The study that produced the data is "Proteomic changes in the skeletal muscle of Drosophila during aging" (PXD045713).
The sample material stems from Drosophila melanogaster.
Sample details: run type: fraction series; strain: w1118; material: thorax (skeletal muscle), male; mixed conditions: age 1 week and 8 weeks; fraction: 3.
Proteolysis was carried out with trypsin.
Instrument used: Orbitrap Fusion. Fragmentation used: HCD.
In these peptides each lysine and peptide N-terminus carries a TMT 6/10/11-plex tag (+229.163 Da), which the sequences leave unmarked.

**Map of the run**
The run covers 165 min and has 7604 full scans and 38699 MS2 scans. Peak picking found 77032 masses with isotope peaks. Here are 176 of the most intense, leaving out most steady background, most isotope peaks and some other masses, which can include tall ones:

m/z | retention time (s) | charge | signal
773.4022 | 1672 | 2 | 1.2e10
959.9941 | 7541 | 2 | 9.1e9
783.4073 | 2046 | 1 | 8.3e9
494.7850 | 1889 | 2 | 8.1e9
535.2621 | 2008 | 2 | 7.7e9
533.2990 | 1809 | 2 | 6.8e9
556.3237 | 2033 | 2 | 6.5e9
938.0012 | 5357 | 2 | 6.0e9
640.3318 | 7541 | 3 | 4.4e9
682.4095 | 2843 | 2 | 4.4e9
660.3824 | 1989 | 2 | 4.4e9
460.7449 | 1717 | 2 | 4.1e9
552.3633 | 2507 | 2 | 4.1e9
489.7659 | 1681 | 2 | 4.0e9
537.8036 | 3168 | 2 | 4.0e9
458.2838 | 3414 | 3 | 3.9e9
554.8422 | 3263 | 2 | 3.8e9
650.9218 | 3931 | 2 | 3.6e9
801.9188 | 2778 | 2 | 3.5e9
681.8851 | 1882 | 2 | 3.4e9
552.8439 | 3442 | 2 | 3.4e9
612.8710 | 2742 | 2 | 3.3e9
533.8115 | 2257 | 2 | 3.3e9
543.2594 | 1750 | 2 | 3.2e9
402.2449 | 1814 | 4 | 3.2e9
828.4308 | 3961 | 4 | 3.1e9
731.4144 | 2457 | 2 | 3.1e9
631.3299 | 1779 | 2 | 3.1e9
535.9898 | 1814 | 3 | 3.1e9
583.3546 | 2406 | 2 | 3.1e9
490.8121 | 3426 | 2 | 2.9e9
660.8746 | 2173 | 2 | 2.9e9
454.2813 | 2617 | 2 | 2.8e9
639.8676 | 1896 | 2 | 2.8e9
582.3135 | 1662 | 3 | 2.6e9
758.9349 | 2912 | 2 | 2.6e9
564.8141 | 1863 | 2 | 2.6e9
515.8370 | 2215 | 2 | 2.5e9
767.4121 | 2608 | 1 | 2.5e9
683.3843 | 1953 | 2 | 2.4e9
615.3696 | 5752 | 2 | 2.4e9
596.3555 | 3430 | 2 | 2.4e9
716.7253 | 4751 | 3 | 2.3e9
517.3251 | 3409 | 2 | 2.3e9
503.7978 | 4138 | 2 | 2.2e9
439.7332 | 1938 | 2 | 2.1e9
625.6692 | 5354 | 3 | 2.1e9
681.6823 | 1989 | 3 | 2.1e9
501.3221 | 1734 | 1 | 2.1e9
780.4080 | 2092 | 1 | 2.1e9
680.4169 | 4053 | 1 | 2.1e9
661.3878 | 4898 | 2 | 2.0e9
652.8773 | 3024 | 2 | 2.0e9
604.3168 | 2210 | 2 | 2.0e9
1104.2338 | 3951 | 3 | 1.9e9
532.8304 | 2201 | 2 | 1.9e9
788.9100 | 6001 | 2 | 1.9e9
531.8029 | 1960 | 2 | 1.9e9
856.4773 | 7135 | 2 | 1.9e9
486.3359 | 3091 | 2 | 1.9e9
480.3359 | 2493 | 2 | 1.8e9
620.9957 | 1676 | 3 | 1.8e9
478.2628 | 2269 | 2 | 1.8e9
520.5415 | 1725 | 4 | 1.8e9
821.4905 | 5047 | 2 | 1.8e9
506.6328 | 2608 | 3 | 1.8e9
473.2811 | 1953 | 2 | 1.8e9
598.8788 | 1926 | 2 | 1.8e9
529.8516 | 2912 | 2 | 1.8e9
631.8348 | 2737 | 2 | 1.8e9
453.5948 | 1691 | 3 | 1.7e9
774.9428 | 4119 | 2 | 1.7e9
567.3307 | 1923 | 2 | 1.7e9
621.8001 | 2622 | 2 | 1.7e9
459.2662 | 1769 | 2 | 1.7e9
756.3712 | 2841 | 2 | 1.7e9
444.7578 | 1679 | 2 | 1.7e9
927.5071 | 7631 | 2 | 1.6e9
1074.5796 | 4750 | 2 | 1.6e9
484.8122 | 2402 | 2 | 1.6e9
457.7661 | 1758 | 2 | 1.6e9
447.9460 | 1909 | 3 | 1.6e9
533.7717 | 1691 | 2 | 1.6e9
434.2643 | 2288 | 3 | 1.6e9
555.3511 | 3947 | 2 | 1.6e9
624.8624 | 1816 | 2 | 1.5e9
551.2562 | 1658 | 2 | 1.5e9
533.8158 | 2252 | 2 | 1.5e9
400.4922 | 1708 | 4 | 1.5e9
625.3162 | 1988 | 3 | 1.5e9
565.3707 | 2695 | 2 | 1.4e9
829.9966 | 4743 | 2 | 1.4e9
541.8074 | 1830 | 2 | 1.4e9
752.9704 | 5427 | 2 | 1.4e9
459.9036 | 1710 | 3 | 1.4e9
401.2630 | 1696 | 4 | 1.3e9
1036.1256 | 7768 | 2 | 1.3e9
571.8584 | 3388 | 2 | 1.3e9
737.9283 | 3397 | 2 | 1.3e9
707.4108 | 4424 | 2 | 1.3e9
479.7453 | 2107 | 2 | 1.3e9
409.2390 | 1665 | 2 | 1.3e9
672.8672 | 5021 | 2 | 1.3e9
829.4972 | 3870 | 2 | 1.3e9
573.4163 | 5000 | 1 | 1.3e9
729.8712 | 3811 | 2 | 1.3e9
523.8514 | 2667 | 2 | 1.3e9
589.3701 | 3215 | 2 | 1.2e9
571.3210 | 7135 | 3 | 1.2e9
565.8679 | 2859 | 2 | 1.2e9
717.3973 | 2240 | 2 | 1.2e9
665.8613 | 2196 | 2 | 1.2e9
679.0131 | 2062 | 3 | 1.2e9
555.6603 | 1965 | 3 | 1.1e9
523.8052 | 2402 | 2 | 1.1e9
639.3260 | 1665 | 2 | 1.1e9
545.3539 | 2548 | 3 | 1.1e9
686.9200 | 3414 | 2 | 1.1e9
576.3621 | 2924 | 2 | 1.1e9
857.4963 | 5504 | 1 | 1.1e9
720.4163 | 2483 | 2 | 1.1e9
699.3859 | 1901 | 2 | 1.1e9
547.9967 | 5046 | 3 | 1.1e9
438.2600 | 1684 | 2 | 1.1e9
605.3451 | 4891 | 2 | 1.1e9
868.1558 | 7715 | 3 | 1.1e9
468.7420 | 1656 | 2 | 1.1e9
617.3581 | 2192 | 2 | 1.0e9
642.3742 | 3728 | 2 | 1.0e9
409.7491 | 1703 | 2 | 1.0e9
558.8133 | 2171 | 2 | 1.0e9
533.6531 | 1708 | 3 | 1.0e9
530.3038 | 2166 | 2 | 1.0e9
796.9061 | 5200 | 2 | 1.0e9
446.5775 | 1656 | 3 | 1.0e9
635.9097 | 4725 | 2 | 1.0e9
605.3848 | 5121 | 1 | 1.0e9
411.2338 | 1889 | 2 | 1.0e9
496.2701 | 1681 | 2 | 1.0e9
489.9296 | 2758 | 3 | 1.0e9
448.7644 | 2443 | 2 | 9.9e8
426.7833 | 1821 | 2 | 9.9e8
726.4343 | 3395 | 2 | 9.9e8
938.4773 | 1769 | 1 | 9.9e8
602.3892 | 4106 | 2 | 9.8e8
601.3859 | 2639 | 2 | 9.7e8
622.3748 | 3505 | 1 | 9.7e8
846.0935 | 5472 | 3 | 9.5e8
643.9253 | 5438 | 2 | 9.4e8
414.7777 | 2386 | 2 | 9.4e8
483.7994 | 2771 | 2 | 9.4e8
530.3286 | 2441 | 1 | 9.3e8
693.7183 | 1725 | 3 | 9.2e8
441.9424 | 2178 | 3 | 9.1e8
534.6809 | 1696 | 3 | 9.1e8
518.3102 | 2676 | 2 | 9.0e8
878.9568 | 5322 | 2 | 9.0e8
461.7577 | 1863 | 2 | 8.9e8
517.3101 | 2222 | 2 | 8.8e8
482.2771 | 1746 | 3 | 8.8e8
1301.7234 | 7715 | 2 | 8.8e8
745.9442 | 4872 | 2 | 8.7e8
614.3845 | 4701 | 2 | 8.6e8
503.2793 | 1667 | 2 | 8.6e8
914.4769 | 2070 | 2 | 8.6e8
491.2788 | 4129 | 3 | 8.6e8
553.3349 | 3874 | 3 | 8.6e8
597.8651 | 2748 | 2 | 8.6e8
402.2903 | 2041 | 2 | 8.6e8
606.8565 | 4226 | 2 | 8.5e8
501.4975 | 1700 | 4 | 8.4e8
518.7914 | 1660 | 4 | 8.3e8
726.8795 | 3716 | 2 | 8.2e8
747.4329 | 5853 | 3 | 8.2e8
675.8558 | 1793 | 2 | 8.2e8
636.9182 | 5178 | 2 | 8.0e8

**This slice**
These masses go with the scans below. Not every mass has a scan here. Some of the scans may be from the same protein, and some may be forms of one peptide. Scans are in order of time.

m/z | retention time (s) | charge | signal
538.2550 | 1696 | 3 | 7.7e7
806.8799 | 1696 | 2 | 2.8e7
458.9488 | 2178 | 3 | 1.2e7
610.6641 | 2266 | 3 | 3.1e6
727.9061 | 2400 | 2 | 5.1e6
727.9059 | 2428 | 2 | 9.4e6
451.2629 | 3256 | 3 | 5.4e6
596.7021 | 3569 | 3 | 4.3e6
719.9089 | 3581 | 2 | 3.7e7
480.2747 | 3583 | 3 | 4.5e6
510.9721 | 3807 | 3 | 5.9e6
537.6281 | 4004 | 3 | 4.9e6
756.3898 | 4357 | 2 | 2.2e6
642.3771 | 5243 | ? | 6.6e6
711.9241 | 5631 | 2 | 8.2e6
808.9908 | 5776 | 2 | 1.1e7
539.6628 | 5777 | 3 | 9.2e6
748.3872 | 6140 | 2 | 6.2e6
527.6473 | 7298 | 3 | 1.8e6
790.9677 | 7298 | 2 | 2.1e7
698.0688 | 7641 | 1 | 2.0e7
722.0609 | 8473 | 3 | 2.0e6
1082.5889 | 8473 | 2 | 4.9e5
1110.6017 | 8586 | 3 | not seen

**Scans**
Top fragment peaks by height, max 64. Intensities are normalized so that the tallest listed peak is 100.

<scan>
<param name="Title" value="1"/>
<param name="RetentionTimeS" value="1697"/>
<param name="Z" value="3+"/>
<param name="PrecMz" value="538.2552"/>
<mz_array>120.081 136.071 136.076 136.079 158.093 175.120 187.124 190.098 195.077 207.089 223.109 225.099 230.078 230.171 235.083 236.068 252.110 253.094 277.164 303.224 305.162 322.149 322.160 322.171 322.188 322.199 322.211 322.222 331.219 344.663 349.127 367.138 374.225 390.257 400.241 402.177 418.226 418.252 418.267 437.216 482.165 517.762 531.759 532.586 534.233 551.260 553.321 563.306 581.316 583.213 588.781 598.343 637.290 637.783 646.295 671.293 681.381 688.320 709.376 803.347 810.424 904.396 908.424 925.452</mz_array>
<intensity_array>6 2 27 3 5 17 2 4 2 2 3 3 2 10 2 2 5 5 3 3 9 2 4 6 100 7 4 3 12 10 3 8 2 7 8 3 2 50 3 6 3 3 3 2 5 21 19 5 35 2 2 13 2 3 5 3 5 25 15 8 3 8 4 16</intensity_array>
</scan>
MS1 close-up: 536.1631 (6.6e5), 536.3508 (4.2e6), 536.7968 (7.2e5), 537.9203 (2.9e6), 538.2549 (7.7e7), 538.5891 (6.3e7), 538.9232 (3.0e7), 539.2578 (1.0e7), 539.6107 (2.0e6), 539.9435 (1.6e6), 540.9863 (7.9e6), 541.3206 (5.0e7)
Explained peaks: imm(F) (120.08); imm(Y) (136.08); y1-NH3 (158.09); y1 (175.12); int(DH-CO) (225.10); int(ND) (230.08); intact tag (230.17); int(HN) (252.11); int(DH) (253.09); a1 (303.22); y2-NH3 (305.16); y2 (322.19); b1 (331.22); y5++ (344.66); int(DHN) (367.14); a2 (390.26); b2-H2O (400.24); y6++ (402.18); b2 (418.25); y3 (437.22); int(DHND) (482.17); b7++ (531.76); prec-NH3+++ (532.59); y4-NH3 (534.23); y4 (551.26); a3 (553.32); b3-H2O (563.31); b3 (581.32); b8++ (588.78); b9-H2O++ (637.29); b9-NH3++ (637.78); b9++ (646.30); y5-NH3 (671.29); a4 (681.38); y5 (688.32); b4 (709.38); y6 (803.35); b5 (810.42); y7 (904.40); b6-NH3 (908.42); b6 (925.45)
Peptide call: TSYQTDHNDFR
Estimated confidence: firm
Next best: n/a

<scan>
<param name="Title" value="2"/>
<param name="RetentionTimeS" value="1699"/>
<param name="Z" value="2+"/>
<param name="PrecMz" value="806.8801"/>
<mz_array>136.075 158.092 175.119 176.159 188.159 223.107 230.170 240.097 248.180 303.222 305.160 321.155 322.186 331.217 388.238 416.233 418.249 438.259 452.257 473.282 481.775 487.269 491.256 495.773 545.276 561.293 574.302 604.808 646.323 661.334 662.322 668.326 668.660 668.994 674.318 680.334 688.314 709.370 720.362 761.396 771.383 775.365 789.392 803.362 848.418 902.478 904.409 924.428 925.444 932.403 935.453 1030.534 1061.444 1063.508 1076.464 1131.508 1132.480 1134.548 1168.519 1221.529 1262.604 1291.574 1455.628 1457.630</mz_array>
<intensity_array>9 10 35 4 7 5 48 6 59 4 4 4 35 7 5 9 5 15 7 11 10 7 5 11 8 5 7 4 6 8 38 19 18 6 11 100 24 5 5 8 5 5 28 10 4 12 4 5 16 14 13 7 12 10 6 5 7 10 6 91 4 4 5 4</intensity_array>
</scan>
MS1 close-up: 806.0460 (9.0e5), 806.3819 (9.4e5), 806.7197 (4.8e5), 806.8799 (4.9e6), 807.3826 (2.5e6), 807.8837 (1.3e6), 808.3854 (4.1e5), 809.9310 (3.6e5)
The same neutral mass as scan 1, at another charge and at about the same time. Shared peaks include that scan's b1, b2, b4, b6, y1, y2 and y5.
Explained peaks: imm(Y) (136.08); y1-NH3 (158.09); y1 (175.12); intact tag (230.17); a1 (303.22); y2-NH3 (305.16); y2 (322.19); b1 (331.22); b2 (418.25); y5 (688.31); b4 (709.37); b6 (925.44); b9 (1291.57)
Peptide call: TSYQTDHNDFR
Estimated confidence: firm
Next best: n/a

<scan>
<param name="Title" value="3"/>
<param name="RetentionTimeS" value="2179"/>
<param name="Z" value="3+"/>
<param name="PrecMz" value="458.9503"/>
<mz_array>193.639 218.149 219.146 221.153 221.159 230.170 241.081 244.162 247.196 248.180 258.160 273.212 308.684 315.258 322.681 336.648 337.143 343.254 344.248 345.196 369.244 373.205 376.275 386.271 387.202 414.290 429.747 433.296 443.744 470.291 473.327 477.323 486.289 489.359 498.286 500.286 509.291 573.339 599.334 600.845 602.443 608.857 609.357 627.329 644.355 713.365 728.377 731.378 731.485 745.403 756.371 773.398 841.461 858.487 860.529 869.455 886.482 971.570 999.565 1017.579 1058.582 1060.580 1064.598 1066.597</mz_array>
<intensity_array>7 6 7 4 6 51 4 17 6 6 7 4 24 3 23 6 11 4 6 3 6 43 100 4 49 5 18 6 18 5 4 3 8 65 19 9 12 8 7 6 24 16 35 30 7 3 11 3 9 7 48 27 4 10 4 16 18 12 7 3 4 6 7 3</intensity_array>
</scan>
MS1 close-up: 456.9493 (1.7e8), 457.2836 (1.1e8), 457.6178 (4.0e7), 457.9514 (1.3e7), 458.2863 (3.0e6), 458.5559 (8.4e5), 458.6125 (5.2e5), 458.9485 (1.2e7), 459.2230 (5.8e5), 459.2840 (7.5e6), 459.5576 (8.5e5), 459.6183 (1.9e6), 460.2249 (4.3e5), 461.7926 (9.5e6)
Explained peaks: b1++ (193.64); intact tag (230.17); b2++ (258.16); b3++ (322.68); y1 (376.28); b1 (386.27); b4++ (387.20); b5++ (443.74); y2 (489.36); b2-NH3 (498.29); b6++ (500.29); y3 (602.44); b3-NH3 (627.33); b3 (644.36); y4 (731.49); a4 (745.40); b4-NH3 (756.37); b4 (773.40); a5 (858.49); y5 (860.53); b5-NH3 (869.46); b5 (886.48); a6 (971.57); b6 (999.57)
Peptide call: REEELIK
Estimated confidence: firm
Next best: n/a

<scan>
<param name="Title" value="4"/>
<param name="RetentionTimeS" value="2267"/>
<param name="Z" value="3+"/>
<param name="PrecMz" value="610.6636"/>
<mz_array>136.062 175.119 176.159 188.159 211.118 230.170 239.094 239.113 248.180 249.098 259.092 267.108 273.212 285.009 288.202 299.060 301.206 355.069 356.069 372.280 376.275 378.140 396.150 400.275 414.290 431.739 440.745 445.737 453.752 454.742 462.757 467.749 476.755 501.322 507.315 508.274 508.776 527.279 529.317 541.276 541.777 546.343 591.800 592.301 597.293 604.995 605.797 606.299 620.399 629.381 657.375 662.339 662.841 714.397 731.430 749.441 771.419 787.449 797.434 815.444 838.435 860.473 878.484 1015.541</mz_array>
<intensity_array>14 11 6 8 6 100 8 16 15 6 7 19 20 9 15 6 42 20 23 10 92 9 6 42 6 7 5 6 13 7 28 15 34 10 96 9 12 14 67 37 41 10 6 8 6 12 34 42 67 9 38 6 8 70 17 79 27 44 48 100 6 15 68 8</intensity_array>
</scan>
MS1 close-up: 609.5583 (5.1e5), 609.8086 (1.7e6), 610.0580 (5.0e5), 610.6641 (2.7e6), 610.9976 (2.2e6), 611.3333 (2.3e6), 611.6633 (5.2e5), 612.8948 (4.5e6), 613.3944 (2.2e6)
Explained peaks: int(TH-CO) (211.12); intact tag (230.17); int(TH) (239.11); int(HE-H2O) (249.10); int(EE) (259.09); int(HE) (267.11); a1 (273.21); b1 (301.21); a2 (372.28); y1 (376.28); int(HEE-H2O) (378.14); int(HEE) (396.15); b2 (400.28); b7-H2O++ (467.75); b7++ (476.76); a3 (501.32); y2 (507.32); y6++ (508.27); b3 (529.32); b8++ (541.28); b8++ 13C (541.78); b9++ (605.80); b9++ 13C (606.30); y3 (620.40); a4 (629.38); b4 (657.38); b10++ (662.34); b10++ 13C (662.84); b5 (714.40); y4-H2O (731.43); y4 (749.44); a6 (787.45); b6-H2O (797.43); b6 (815.44); y5-H2O (860.47); y5 (878.48); y6 (1015.54)
Peptide call: AVEQGTHEELMK
Estimated confidence: firm
Next best: n/a

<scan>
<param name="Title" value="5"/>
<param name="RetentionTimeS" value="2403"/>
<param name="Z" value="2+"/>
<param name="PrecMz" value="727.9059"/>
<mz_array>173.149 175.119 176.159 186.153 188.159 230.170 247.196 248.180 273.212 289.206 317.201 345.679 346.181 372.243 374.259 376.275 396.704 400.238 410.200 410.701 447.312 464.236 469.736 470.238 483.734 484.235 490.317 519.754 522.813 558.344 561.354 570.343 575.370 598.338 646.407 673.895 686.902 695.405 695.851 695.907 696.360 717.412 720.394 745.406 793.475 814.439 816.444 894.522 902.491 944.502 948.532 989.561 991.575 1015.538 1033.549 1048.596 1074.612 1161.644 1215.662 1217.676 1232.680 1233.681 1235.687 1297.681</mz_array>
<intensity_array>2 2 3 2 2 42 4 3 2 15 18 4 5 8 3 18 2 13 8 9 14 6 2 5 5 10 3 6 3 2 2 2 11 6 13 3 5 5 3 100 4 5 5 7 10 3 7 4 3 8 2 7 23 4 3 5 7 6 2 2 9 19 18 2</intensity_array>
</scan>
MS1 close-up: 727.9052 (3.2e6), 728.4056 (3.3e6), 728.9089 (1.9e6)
Explained peaks: intact tag (230.17); a1 (289.21); b1 (317.20); y1 (376.28); b2-CH4SO (400.24); y2 (447.31); b2 (464.24); y3-NH3 (558.34); y3 (575.37); b4-CH4SO (598.34); y4 (646.41); prec-CH4SO++ (695.91); b5-CH4SO (745.41); y5 (793.48); b6-CH4SO (816.44); y6 (894.52); b7-CH4SO (944.50); y7 (991.58); b8-CH4SO (1015.54); y8-CH4SO (1074.61)
Peptide call: SM[+15.9949]PTFAQAK
Estimated confidence: firm
Next best: n/a

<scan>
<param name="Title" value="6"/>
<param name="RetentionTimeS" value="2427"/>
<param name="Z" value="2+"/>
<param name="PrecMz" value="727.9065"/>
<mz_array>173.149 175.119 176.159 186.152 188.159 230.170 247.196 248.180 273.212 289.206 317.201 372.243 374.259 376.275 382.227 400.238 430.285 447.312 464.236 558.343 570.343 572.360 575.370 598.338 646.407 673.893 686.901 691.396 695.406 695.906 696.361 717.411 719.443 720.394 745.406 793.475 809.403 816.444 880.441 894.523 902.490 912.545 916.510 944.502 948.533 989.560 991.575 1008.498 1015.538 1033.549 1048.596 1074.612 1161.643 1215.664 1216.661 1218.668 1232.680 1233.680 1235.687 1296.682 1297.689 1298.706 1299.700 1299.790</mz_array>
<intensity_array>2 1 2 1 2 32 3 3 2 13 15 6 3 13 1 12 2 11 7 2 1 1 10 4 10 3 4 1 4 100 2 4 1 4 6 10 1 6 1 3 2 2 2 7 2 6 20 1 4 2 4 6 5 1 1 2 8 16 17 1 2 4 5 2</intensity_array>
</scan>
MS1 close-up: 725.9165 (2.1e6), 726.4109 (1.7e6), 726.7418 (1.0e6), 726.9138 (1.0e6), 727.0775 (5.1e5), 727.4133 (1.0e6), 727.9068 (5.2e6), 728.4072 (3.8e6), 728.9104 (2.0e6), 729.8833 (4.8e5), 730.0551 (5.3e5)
Same precursor as scan 5 and at about the same time. The peaks in common include that scan's b2, y1, y2, y3, y4, y5, y6 and y7.
Explained peaks: intact tag (230.17); a1 (289.21); b1 (317.20); y1 (376.28); b2-CH4SO (400.24); y2-NH3 (430.29); y2 (447.31); b2 (464.24); y3-NH3 (558.34); y3 (575.37); b4-CH4SO (598.34); y4 (646.41); prec-CH4SO++ (695.91); b5-CH4SO (745.41); y5 (793.48); b5 (809.40); b6-CH4SO (816.44); b6 (880.44); y6 (894.52); b7-CH4SO (944.50); y7 (991.58); b7 (1008.50); b8-CH4SO (1015.54); y8-CH4SO (1074.61)
Peptide call: SM[+15.9949]PTFAQAK
Estimated confidence: firm
Next best: n/a

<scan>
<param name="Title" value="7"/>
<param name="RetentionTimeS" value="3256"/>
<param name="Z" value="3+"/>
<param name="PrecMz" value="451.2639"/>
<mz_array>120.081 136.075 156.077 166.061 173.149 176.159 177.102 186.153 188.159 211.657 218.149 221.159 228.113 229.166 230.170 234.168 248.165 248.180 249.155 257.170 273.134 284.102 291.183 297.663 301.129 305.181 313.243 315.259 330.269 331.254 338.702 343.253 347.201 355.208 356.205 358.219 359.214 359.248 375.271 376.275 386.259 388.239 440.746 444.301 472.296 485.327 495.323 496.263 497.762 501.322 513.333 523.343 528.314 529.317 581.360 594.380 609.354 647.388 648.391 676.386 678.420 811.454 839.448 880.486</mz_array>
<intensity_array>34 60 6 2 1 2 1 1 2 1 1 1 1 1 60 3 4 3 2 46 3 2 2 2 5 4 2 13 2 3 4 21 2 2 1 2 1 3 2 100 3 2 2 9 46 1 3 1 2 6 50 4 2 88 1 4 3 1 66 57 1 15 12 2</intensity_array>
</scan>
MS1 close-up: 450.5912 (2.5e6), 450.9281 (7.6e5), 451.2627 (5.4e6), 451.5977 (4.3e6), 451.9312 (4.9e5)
Explained peaks: imm(F) (120.08); imm(Y) (136.08); intact tag (230.17); y2++ (257.17); int(YH-CO) (273.13); int(YH) (301.13); a1 (315.26); y3++ (338.70); b1 (343.25); y1-NH3 (359.25); y1 (376.28); y5++ (440.75); a2 (444.30); b2 (472.30); y2-H2O (495.32); y6-H2O++ (496.26); a3 (501.32); y2 (513.33); b3 (529.32); a4 (648.39); b4 (676.39); a5 (811.45); b5 (839.45); y5 (880.49)
Peptide call: LEGFYHK
Estimated confidence: firm
Next best: n/a

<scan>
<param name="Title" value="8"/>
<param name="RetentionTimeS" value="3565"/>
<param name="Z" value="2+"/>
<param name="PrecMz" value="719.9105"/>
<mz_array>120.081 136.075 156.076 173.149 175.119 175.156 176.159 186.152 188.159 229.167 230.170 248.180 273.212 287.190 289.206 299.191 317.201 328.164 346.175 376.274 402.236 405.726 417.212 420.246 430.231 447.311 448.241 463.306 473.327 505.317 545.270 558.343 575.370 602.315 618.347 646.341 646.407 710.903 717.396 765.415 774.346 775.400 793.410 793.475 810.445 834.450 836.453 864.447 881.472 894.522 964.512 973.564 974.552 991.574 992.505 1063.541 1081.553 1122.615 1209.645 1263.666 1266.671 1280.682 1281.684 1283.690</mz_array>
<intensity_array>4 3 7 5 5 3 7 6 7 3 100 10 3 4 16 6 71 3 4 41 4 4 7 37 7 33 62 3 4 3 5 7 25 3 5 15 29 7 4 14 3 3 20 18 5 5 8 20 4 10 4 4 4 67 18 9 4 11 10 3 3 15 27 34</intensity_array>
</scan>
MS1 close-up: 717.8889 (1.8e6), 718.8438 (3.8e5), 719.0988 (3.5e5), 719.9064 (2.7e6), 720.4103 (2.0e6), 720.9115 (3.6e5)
Against scan 5, this peptide measures about 15.99 Da lighter. Shared peaks include that scan's b1, y1, y2, y3, y4, y5, y6 and y7. Shifted by that mass: scan 5's b2 to 448.24.
Explained peaks: imm(F) (120.08); intact tag (230.17); a1 (289.21); b1 (317.20); int(PTF-H2O) (328.16); int(PTF) (346.18); y1 (376.27); int(PTFA) (417.21); a2 (420.25); b2-H2O (430.23); y2 (447.31); b2 (448.24); int(PTFAQ) (545.27); y3-NH3 (558.34); y3 (575.37); a4 (618.35); b4 (646.34); y4 (646.41); prec-H2O++ (710.90); a5 (765.42); b5-H2O (775.40); b5 (793.41); y5 (793.48); a6 (836.45); b6 (864.45); y6 (894.52); a7 (964.51); y7-H2O (973.56); y7-NH3 (974.55); y7 (991.57); b7 (992.51); b8 (1063.54); y8 (1122.62)
Peptide call: SMPTFAQAK
Estimated confidence: firm
Next best: n/a

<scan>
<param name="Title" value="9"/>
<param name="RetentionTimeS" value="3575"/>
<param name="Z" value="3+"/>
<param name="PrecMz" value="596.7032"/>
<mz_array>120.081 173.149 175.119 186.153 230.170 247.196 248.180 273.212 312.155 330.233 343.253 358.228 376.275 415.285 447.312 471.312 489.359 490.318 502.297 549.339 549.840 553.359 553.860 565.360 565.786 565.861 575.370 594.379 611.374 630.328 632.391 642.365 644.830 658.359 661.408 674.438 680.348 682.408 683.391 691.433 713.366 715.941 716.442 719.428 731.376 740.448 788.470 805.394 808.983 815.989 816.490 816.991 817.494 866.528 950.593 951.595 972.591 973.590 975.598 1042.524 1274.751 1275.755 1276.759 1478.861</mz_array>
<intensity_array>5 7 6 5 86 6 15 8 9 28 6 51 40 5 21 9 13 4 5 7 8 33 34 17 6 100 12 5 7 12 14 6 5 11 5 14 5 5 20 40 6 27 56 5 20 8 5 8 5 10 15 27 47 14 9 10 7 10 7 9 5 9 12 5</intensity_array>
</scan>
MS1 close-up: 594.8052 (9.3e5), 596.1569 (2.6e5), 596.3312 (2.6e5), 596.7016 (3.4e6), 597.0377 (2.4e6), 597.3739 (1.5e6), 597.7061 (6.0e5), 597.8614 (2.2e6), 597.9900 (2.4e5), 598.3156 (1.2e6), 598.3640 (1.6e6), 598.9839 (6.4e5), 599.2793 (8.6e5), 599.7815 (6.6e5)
Explained peaks: imm(F) (120.08); intact tag (230.17); a1 (330.23); b1 (358.23); y1 (376.28); y2 (447.31); b6++ (549.34); b6++ 13C (549.84); y6++ (553.36); y6++ 13C (553.86); y3 (594.38); b4 (683.39); y4 (691.43); y9++ (715.94); int(PLDGK) (740.45)
Peptide call: QPLDGKPFAK
Estimated confidence: firm
Next best: n/a

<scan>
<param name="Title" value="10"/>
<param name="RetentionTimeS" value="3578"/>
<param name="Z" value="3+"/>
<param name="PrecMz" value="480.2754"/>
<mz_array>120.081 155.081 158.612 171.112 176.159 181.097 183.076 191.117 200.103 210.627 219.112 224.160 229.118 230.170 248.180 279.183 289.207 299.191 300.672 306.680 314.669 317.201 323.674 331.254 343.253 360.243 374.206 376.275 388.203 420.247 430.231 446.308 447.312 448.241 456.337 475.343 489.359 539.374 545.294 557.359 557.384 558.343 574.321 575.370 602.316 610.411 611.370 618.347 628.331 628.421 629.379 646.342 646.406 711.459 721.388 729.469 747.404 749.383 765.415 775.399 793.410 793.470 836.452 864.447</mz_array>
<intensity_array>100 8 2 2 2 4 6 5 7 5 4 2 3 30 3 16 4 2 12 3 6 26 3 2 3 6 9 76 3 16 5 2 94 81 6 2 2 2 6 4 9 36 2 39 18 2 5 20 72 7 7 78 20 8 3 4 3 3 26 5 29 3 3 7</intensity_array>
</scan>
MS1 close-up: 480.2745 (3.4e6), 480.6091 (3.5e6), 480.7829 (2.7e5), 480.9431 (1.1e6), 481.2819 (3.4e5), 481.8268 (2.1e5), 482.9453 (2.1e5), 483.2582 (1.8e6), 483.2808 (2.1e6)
The same neutral mass as scan 8, at another charge and at about the same time. Shared peaks include that scan's b4, b5, b6, y1, y2, y3, y4 and y5.
Explained peaks: imm(F) (120.08); int(FA-CO) (191.12); int(AQ) (200.10); int(FA) (219.11); y2++ (224.16); intact tag (230.17); a1 (289.21); b1 (317.20); y1 (376.28); a2 (420.25); b2-H2O (430.23); y2 (447.31); b2 (448.24); b3 (545.29); y3-H2O (557.36); y3-NH3 (558.34); y3 (575.37); a4 (618.35); b4-H2O (628.33); y4-NH3 (629.38); b4 (646.34); y4 (646.41); a5 (765.42); b5-H2O (775.40); b5 (793.41); y5 (793.47); a6 (836.45); b6 (864.45)
Peptide call: SMPTFAQAK
Estimated confidence: firm
Next best: n/a

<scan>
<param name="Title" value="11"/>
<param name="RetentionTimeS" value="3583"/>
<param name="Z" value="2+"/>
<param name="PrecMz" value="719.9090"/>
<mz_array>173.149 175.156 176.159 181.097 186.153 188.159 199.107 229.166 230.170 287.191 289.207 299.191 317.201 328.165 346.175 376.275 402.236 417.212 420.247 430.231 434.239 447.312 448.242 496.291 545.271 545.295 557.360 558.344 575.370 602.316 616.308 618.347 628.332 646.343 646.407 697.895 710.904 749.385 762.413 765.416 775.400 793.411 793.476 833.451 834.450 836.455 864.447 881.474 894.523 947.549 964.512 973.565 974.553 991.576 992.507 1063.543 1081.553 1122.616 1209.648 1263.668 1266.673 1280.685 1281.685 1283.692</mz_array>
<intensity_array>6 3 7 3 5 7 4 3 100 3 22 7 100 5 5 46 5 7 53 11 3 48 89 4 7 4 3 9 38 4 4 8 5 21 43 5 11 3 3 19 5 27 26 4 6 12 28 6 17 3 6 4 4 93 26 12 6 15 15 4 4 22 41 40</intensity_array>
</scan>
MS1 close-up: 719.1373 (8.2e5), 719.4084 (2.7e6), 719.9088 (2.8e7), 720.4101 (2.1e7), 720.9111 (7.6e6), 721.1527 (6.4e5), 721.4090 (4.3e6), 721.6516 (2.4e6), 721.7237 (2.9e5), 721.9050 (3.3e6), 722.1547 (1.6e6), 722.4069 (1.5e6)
Same neutral mass as scan 10, at another charge and at about the same time. Shared peaks include that scan's b4, b5, b6, y1, y2, y3, y4 and y5.
Explained peaks: int(PT-H2O) (181.10); int(PT) (199.11); intact tag (230.17); a1 (289.21); b1 (317.20); int(PTF-H2O) (328.17); int(PTF) (346.18); y1 (376.28); int(PTFA) (417.21); a2 (420.25); b2-H2O (430.23); y2 (447.31); b2 (448.24); y7++ (496.29); int(PTFAQ) (545.27); b3 (545.30); y3-H2O (557.36); y3-NH3 (558.34); y3 (575.37); int(PTFAQA) (616.31); a4 (618.35); b4-H2O (628.33); b4 (646.34); y4 (646.41); prec-H2O++ (710.90); a5 (765.42); b5-H2O (775.40); b5 (793.41); y5 (793.48); a6 (836.46); b6 (864.45); y6 (894.52); a7 (964.51); y7-H2O (973.57); y7-NH3 (974.55); y7 (991.58); b7 (992.51); b8 (1063.54); y8 (1122.62)
Peptide call: SMPTFAQAK
Estimated confidence: firm
Next best: n/a

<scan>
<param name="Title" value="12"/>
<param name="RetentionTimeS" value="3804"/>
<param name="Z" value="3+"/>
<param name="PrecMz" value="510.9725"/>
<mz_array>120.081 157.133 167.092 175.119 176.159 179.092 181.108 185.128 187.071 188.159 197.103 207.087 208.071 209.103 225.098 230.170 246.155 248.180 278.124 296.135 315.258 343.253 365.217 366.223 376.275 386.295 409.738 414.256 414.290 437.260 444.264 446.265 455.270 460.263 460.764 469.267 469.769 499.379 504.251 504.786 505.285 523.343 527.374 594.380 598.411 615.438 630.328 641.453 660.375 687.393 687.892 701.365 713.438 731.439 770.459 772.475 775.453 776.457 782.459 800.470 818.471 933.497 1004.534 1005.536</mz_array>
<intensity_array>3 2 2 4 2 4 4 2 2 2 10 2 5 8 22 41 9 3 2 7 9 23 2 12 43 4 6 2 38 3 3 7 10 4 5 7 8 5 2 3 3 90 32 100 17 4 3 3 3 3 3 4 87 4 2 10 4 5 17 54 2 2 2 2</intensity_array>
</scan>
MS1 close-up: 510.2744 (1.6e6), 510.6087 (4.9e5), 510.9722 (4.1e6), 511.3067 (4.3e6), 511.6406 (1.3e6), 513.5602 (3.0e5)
Explained peaks: imm(F) (120.08); int(AI-CO) (157.13); int(HA-CO) (181.11); int(AI) (185.13); int(AD) (187.07); int(SH-CO) (197.10); int(SH-H2O) (207.09); int(HA) (209.10); int(SH) (225.10); intact tag (230.17); int(SHA-H2O) (278.12); int(SHA) (296.14); a1 (315.26); b1 (343.25); y4++ (366.22); y1 (376.28); a2 (386.30); y5++ (409.74); b2 (414.29); b7-H2O++ (460.26); b7-H2O++ 13C (460.76); b7++ (469.27); b7++ 13C (469.77); a3 (499.38); b8++ (504.79); b8++ 13C (505.29); y2 (523.34); b3 (527.37); y3 (594.38); b4 (598.41); b5 (713.44); y4 (731.44); a6 (772.48); b6-H2O (782.46); b6 (800.47); y5 (818.47); y6 (933.50); y7 (1004.53); y7 13C (1005.54)
Peptide call: LAIADSHAFK
Estimated confidence: firm
Next best: n/a

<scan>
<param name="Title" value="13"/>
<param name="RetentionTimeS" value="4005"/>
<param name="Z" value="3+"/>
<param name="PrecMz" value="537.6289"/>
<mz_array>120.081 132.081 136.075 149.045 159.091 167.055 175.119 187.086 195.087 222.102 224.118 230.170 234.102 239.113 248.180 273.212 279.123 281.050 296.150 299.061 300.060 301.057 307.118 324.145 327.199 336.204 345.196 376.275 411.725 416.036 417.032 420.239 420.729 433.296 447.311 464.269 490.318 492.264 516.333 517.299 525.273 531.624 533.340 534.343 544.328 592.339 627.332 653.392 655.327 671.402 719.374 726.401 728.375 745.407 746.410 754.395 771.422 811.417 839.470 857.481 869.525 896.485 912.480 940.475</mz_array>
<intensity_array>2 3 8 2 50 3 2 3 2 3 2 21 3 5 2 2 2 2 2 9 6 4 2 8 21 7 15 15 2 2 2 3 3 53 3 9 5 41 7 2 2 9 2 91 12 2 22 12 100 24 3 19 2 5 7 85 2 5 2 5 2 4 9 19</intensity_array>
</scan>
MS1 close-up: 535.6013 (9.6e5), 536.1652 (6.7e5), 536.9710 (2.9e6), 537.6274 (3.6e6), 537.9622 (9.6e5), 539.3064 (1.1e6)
Explained peaks: imm(F) (120.08); imm(Y) (136.08); imm(W) (159.09); intact tag (230.17); int(HT) (239.11); int(WH-CO) (296.15); int(WH) (324.15); y4-H2O++ (327.20); y4++ (336.20); b1 (345.20); y1 (376.28); y5-H2O++ (420.24); y5-NH3++ (420.73); y2 (433.30); a2 (464.27); b2 (492.26); y3-H2O (516.33); prec-H2O+++ (531.62); y3 (534.34); a3 (627.33); y4-H2O (653.39); b3 (655.33); y4 (671.40); a4 (726.40); b4 (754.40); y5-H2O (839.47); y5 (857.48); a5 (912.48); b5 (940.48)
Peptide call: DFYVWHTGK
Estimated confidence: firm
Next best: n/a

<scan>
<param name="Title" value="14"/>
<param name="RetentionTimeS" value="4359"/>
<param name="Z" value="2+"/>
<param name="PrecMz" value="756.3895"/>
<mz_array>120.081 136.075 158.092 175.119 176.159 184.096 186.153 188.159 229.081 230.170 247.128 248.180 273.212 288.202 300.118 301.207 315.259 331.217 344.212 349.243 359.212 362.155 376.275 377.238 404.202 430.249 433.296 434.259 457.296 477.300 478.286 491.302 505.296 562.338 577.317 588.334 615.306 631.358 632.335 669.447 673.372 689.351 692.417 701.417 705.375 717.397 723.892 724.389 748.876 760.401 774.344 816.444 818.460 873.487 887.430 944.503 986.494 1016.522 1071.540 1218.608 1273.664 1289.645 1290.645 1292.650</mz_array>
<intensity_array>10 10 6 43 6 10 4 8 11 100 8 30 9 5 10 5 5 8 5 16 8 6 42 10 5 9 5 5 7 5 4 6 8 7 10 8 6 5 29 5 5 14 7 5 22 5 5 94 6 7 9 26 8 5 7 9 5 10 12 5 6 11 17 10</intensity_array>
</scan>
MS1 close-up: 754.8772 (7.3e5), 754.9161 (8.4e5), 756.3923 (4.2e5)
Explained peaks: imm(F) (120.08); y1-NH3 (158.09); y1 (175.12); intact tag (230.17); a1 (349.24); b1 (377.24); b2 (434.26); a3 (477.30); b3 (505.30); b4-CH4SO (588.33); y5-NH3 (615.31); y5 (632.34); b5-CH4SO (701.42); prec-CH4SO++ (724.39); b6-CH4SO (816.44); b7-CH4SO (944.50); y10-CH4SO (1071.54); b10-CH4SO (1273.66)
Peptide call: FGAM[+15.9949]LDQLTDR
Estimated confidence: firm
Next best: n/a

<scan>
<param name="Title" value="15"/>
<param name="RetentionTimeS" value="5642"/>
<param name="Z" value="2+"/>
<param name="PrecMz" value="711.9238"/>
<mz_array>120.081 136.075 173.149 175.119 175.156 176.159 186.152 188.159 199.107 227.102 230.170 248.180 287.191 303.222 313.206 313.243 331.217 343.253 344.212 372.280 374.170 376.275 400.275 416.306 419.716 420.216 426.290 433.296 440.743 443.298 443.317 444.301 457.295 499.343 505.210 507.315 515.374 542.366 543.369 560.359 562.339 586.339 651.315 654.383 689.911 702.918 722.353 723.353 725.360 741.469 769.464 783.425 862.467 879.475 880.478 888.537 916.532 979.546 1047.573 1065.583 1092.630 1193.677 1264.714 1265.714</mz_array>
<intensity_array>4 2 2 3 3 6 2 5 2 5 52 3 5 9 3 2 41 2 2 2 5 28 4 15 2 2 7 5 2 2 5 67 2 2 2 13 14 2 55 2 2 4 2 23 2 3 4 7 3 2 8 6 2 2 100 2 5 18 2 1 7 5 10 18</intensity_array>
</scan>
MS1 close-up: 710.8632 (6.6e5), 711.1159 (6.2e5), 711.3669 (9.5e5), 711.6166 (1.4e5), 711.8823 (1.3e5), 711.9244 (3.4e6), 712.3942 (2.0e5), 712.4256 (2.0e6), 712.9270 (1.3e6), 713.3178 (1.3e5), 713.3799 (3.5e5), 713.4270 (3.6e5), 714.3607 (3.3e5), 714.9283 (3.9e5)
Explained peaks: imm(F) (120.08); int(PE-CO) (199.11); int(PE) (227.10); intact tag (230.17); a1 (303.22); b1 (331.22); int(PEF) (374.17); y1 (376.28); a2 (416.31); b2-H2O (426.29); y5++ (440.74); b2 (444.30); int(PEFM) (505.21); y2 (507.32); a3 (515.37); b3 (543.37); y3 (654.38); prec-H2O++ (702.92); a5 (741.47); b5 (769.46); y4 (783.43); y5-H2O (862.47); y5 (880.48); a6 (888.54); b6 (916.53); y6 (979.55); b7 (1047.57); y7 (1092.63)
Peptide call: TIVPEFMK
Estimated confidence: firm
Next best: n/a

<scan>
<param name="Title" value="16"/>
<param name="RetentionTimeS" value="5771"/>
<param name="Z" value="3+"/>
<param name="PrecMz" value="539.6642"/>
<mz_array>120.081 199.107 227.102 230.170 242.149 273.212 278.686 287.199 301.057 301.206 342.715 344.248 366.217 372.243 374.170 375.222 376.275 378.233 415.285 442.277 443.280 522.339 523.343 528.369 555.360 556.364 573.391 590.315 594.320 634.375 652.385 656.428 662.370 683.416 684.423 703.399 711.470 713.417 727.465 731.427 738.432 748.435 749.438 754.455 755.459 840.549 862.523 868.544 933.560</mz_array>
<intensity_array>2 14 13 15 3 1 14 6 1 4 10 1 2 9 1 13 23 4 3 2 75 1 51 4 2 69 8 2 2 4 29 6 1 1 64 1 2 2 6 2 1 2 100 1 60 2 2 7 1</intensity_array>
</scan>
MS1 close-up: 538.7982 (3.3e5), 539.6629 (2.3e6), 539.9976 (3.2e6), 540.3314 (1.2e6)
Explained peaks: imm(F) (120.08); int(PE-CO) (199.11); int(PE) (227.10); intact tag (230.17); int(LQ) (242.15); a1 (273.21); b1 (301.21); a2 (344.25); y4-H2O++ (366.22); b2 (372.24); int(PEF) (374.17); y4++ (375.22); y1 (376.28); a3 (415.29); b3 (443.28); y2 (523.34); a4 (528.37); b4 (556.36); y3-H2O (634.38); y3 (652.39); a5 (656.43); b5 (684.42); a6 (727.47); y4-H2O (731.43); b6-NH3 (738.43); y4 (749.44); b6 (755.46); a7 (840.55); y5 (862.52); b7 (868.54); y6 (933.56)
Peptide call: AAALQALPEFK
Estimated confidence: firm
Next best: n/a

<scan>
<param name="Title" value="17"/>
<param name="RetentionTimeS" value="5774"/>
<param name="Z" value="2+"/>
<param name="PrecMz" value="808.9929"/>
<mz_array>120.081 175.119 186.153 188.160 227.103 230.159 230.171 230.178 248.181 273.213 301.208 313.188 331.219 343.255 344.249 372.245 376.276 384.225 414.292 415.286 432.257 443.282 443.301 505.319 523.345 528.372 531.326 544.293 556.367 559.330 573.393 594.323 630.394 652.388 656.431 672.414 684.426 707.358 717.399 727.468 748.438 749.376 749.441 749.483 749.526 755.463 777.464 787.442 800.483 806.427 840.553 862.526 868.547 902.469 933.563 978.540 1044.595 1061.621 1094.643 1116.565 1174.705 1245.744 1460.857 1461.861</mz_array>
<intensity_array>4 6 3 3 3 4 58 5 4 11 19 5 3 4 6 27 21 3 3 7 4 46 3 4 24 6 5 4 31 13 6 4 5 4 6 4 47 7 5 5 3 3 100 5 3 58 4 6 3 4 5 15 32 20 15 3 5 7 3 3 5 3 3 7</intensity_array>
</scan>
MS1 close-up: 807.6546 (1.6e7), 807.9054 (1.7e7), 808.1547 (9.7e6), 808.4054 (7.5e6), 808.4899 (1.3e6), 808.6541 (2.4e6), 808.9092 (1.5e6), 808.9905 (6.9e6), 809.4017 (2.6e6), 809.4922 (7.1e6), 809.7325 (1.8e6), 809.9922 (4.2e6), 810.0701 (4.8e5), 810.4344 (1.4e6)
Same neutral mass as scan 16, in a different charge state and at about the same time. The peaks in common include that scan's b6, b7, y1, y2, y3, y4, y5 and y6.
Explained peaks: imm(F) (120.08); int(PE) (227.10); intact tag (230.17); a1 (273.21); b1 (301.21); int(ALQ) (313.19); a2 (344.25); b2 (372.25); y1 (376.28); int(AALQ) (384.23); a3 (415.29); b3 (443.28); y2 (523.35); a4 (528.37); b4 (556.37); y3 (652.39); a5 (656.43); b5 (684.43); a6 (727.47); y4 (749.44); b6 (755.46); prec-NH3++ (800.48); a7 (840.55); y5 (862.53); b7 (868.55); y6 (933.56); y7-NH3 (1044.60); y7 (1061.62); b9 (1094.64); y8 (1174.71); y9 (1245.74)
Peptide call: AAALQALPEFK
Estimated confidence: firm
Next best: n/a

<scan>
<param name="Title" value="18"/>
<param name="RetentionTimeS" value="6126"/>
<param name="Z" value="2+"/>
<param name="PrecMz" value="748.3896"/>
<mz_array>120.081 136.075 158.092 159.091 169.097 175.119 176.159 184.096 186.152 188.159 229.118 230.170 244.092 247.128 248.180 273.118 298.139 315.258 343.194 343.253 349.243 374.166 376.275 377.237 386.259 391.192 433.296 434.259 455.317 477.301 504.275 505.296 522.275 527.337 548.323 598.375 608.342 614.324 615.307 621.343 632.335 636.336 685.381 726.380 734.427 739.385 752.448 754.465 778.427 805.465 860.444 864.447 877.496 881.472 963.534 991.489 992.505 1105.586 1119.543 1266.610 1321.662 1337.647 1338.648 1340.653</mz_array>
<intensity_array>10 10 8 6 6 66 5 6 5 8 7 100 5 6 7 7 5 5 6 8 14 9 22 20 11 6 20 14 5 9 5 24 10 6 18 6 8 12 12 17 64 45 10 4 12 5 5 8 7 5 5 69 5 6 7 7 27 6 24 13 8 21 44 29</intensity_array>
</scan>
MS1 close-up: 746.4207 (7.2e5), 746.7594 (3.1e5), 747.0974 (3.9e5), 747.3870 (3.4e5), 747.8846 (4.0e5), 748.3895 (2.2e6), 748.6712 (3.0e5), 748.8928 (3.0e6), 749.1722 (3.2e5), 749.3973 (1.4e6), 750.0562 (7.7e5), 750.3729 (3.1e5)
Relative to scan 14, this peptide measures about 16.00 Da lighter. Shared peaks include scan 14's b1, b2, b3, y1 and y5.
Explained peaks: imm(F) (120.08); y1-NH3 (158.09); y1 (175.12); int(LD) (229.12); intact tag (230.17); int(DQ) (244.09); y2-NH3 (273.12); int(QLT) (343.19); a1 (349.24); y3-NH3 (374.17); b1 (377.24); y3 (391.19); b2 (434.26); a3 (477.30); y4 (504.28); b3 (505.30); a4 (608.34); y5-H2O (614.32); y5-NH3 (615.31); y5 (632.34); b4 (636.34); prec-H2O++ (739.39); y7 (860.44); b6 (864.45); y8 (991.49); b7 (992.51); b8 (1105.59); y10 (1119.54); b10 (1321.66)
Peptide call: FGAMLDQLTDR
Estimated confidence: firm
Next best: n/a

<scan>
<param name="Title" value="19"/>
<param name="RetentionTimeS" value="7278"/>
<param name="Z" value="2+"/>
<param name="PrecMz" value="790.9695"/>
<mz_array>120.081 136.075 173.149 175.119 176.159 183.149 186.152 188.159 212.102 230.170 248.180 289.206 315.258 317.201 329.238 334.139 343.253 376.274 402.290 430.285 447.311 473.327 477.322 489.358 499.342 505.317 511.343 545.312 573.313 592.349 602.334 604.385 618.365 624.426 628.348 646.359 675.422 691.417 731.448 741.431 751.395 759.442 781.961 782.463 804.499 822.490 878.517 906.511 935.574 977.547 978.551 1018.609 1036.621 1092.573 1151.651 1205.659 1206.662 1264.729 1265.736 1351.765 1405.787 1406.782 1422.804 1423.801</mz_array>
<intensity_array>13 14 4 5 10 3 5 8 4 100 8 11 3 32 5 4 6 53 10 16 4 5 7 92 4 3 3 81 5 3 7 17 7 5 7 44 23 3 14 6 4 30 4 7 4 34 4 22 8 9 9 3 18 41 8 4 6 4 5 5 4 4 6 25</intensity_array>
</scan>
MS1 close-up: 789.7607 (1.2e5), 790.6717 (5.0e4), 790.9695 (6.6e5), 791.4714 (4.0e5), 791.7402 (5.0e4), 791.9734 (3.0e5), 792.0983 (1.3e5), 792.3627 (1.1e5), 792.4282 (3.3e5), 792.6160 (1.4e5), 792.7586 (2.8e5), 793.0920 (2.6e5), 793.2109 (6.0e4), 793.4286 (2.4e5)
Explained peaks: imm(F) (120.08); intact tag (230.17); a1 (289.21); b1 (317.20); int(FAD) (334.14); y1 (376.27); a2 (402.29); b2 (430.29); y2 (489.36); b3 (545.31); y3 (604.39); a4 (618.37); b4-H2O (628.35); b4 (646.36); y4 (675.42); a5 (731.45); b5-H2O (741.43); b5 (759.44); prec-H2O++ (781.96); prec-H2O++ 13C (782.46); y5 (822.49); a6 (878.52); b6 (906.51); y6 (935.57); b7 (977.55); b7 13C (978.55); y7-H2O (1018.61); y7 (1036.62); b8 (1092.57); y8 (1151.65); b9 (1205.66); y9 (1264.73); y9 13C (1265.74)
Peptide call: SLDTIFADLK
Estimated confidence: firm
Next best: n/a

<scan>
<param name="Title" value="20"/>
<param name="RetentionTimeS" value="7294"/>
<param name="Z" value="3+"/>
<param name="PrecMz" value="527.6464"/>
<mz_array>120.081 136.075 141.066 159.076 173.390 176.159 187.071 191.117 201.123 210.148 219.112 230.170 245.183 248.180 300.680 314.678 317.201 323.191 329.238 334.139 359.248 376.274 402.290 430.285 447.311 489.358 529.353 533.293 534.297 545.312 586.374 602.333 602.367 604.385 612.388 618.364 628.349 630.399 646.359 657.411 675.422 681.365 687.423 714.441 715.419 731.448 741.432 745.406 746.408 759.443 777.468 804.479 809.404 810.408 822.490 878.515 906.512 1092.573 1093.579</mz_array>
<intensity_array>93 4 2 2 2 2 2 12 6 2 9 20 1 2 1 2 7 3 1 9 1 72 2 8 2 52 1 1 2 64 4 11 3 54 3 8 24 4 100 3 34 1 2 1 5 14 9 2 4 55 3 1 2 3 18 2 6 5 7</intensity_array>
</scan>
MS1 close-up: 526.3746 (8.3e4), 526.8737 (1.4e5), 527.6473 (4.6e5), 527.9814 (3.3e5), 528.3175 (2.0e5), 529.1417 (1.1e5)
Same neutral mass as scan 19, at another charge and at about the same time. Recurring here: scan 19's b5, b6, b8, y1, y2, y3, y4 and y5.
Explained peaks: imm(F) (120.08); int(AD-CO) (159.08); int(AD) (187.07); int(FA-CO) (191.12); int(FA) (219.11); intact tag (230.17); y2++ (245.18); b1 (317.20); int(FAD) (334.14); y1-NH3 (359.25); y1 (376.27); a2 (402.29); b2 (430.29); y2 (489.36); b3 (545.31); y3-H2O (586.37); y3 (604.39); a4 (618.36); b4-H2O (628.35); b4 (646.36); y4-H2O (657.41); y4 (675.42); a5 (731.45); b5-H2O (741.43); b5 (759.44); y5-H2O (804.48); y5 (822.49); a6 (878.52); b6 (906.51); b8 (1092.57)
Peptide call: SLDTIFADLK
Estimated confidence: firm
Next best: n/a

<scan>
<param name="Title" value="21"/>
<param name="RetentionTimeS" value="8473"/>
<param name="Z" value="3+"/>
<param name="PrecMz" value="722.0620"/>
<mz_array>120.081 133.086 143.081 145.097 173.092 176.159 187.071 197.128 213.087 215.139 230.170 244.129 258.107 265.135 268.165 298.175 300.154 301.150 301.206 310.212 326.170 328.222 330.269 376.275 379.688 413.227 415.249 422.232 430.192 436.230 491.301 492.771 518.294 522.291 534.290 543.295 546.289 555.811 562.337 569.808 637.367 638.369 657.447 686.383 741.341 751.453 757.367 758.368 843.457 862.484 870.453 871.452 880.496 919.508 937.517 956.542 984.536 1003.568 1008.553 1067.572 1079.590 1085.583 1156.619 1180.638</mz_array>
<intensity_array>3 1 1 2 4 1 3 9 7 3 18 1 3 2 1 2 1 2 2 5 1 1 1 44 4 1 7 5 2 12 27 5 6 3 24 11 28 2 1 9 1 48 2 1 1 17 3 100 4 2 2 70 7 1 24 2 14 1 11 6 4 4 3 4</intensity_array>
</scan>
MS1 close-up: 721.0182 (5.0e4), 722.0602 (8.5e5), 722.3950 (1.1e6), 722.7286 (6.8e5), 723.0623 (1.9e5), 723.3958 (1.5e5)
Explained peaks: imm(F) (120.08); int(AA) (143.08); int(TA-CO) (145.10); int(TA) (173.09); int(GE) (187.07); int(IT-H2O) (197.13); int(PD) (213.09); int(IT) (215.14); intact tag (230.17); int(TAA) (244.13); int(AGE) (258.11); int(GEL) (300.15); int(TAAG) (301.15); b1 (301.21); int(IIT-H2O) (310.21); int(PDI) (326.17); int(IIT) (328.22); y1 (376.28); b2 (415.25); y2 (491.30); a3 (518.29); b3 (546.29); y3 (638.37); b5-NH3 (741.34); y4 (751.45); b5 (758.37); a6 (843.46); y5-H2O (862.48); b6 (871.45); y5 (880.50); y6-H2O (919.51); y6 (937.52); a7 (956.54); b7 (984.54); y7 (1008.55); b8-H2O (1067.57); y8 (1079.59); b8 (1085.58); b9 (1156.62); y9 (1180.64)
Peptide call: ANMPDIITAAGELFDK
Estimated confidence: firm
Next best: n/a

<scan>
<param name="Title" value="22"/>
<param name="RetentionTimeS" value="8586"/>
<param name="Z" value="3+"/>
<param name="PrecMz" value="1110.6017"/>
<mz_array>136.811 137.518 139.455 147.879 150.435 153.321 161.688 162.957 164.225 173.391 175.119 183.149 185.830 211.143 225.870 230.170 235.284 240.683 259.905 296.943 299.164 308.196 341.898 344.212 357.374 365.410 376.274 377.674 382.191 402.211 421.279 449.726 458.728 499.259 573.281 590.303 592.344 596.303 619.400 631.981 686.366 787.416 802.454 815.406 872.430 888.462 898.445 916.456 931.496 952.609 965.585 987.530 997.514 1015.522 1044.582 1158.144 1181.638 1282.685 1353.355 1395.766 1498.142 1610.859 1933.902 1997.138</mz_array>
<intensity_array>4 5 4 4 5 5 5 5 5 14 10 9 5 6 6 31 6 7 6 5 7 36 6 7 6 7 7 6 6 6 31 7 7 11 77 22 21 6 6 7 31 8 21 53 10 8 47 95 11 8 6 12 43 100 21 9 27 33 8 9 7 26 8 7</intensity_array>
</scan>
Explained peaks: y1 (175.12); int(PI-CO) (183.15); int(PI) (211.14); intact tag (230.17); int(PPI) (308.20); b1 (344.21); y3-NH3 (402.21); int(PPIL) (421.28); b3 (573.28); y5 (590.30); int(PPILGN) (592.34); b4 (686.37); a5 (787.42); y7 (802.45); b5 (815.41); a6 (888.46); b6-H2O (898.45); b6 (916.46); y8 (931.50); a7 (987.53); b7-H2O (997.51); b7 (1015.52); y9 (1044.58); y21++ (1158.14); y10 (1181.64); y11 (1282.69); y12 (1395.77); y14 (1610.86)
Peptide call: NNDIETVPPILGNLTNITHLELVGNPFR
Estimated confidence: firm
Next best: n/a

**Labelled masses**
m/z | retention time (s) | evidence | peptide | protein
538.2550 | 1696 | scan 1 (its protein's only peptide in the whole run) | TSYQTDHNDFR | pot (rests on one peptide)
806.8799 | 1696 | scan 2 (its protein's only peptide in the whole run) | TSYQTDHNDFR | pot (rests on one peptide)
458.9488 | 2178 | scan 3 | REEELIK | Uncharacterized protein, isoform A (Q9VRW2)
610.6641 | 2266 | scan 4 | AVEQGTHEELMK | Uncharacterized protein, isoform A (Q9VRW2)
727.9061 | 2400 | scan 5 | SM[+15.9949]PTFAQAK | Ugt37D1
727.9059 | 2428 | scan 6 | SM[+15.9949]PTFAQAK | Ugt37D1
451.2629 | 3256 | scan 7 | LEGFYHK | Uncharacterized protein, isoform A (Q9VRW2)
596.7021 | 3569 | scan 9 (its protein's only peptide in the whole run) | QPLDGKPFAK | tko (rests on one peptide)
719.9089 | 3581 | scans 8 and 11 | SMPTFAQAK | Ugt37D1
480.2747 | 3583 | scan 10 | SMPTFAQAK | Ugt37D1
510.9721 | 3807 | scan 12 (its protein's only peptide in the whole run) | LAIADSHAFK | IP11337p (Q4V6I6) (rests on one peptide)
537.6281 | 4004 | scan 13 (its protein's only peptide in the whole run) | DFYVWHTGK | Mal-A3 (rests on one peptide)
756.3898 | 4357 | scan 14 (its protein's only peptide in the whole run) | FGAM[+15.9949]LDQLTDR | Pis (rests on one peptide)
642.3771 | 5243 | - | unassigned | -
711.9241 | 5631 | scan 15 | TIVPEFMK | AGO2
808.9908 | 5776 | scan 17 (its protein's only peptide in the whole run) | AAALQALPEFK | Ptcd3 (rests on one peptide)
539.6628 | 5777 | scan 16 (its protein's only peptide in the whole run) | AAALQALPEFK | Ptcd3 (rests on one peptide)
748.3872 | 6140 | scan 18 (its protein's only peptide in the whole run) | FGAMLDQLTDR | Pis (rests on one peptide)
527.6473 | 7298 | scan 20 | SLDTIFADLK | AGO2
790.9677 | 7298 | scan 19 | SLDTIFADLK | AGO2
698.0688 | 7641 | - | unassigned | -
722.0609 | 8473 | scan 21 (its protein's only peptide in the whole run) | ANMPDIITAAGELFDK | CG15014 (rests on one peptide)
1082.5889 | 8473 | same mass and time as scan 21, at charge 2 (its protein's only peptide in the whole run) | ANMPDIITAAGELFDK | CG15014 (rests on one peptide)
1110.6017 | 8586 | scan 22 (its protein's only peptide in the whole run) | NNDIETVPPILGNLTNITHLELVGNPFR | f-cup (rests on one peptide)

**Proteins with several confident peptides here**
- Scans 3, 4 and 7: 3 peptides of Uncharacterized protein, isoform A (Dmel\CG10226, Q9VRW2). These scans cover residues 628-646 and 944-950 of its 1320 residues.
- Scans 15, 19 and 20: 2 peptides of Protein argonaute-2 (AGO2, Q9VUQ5). These scans cover residues 870-879 and 1200-1207 of its 1214 residues.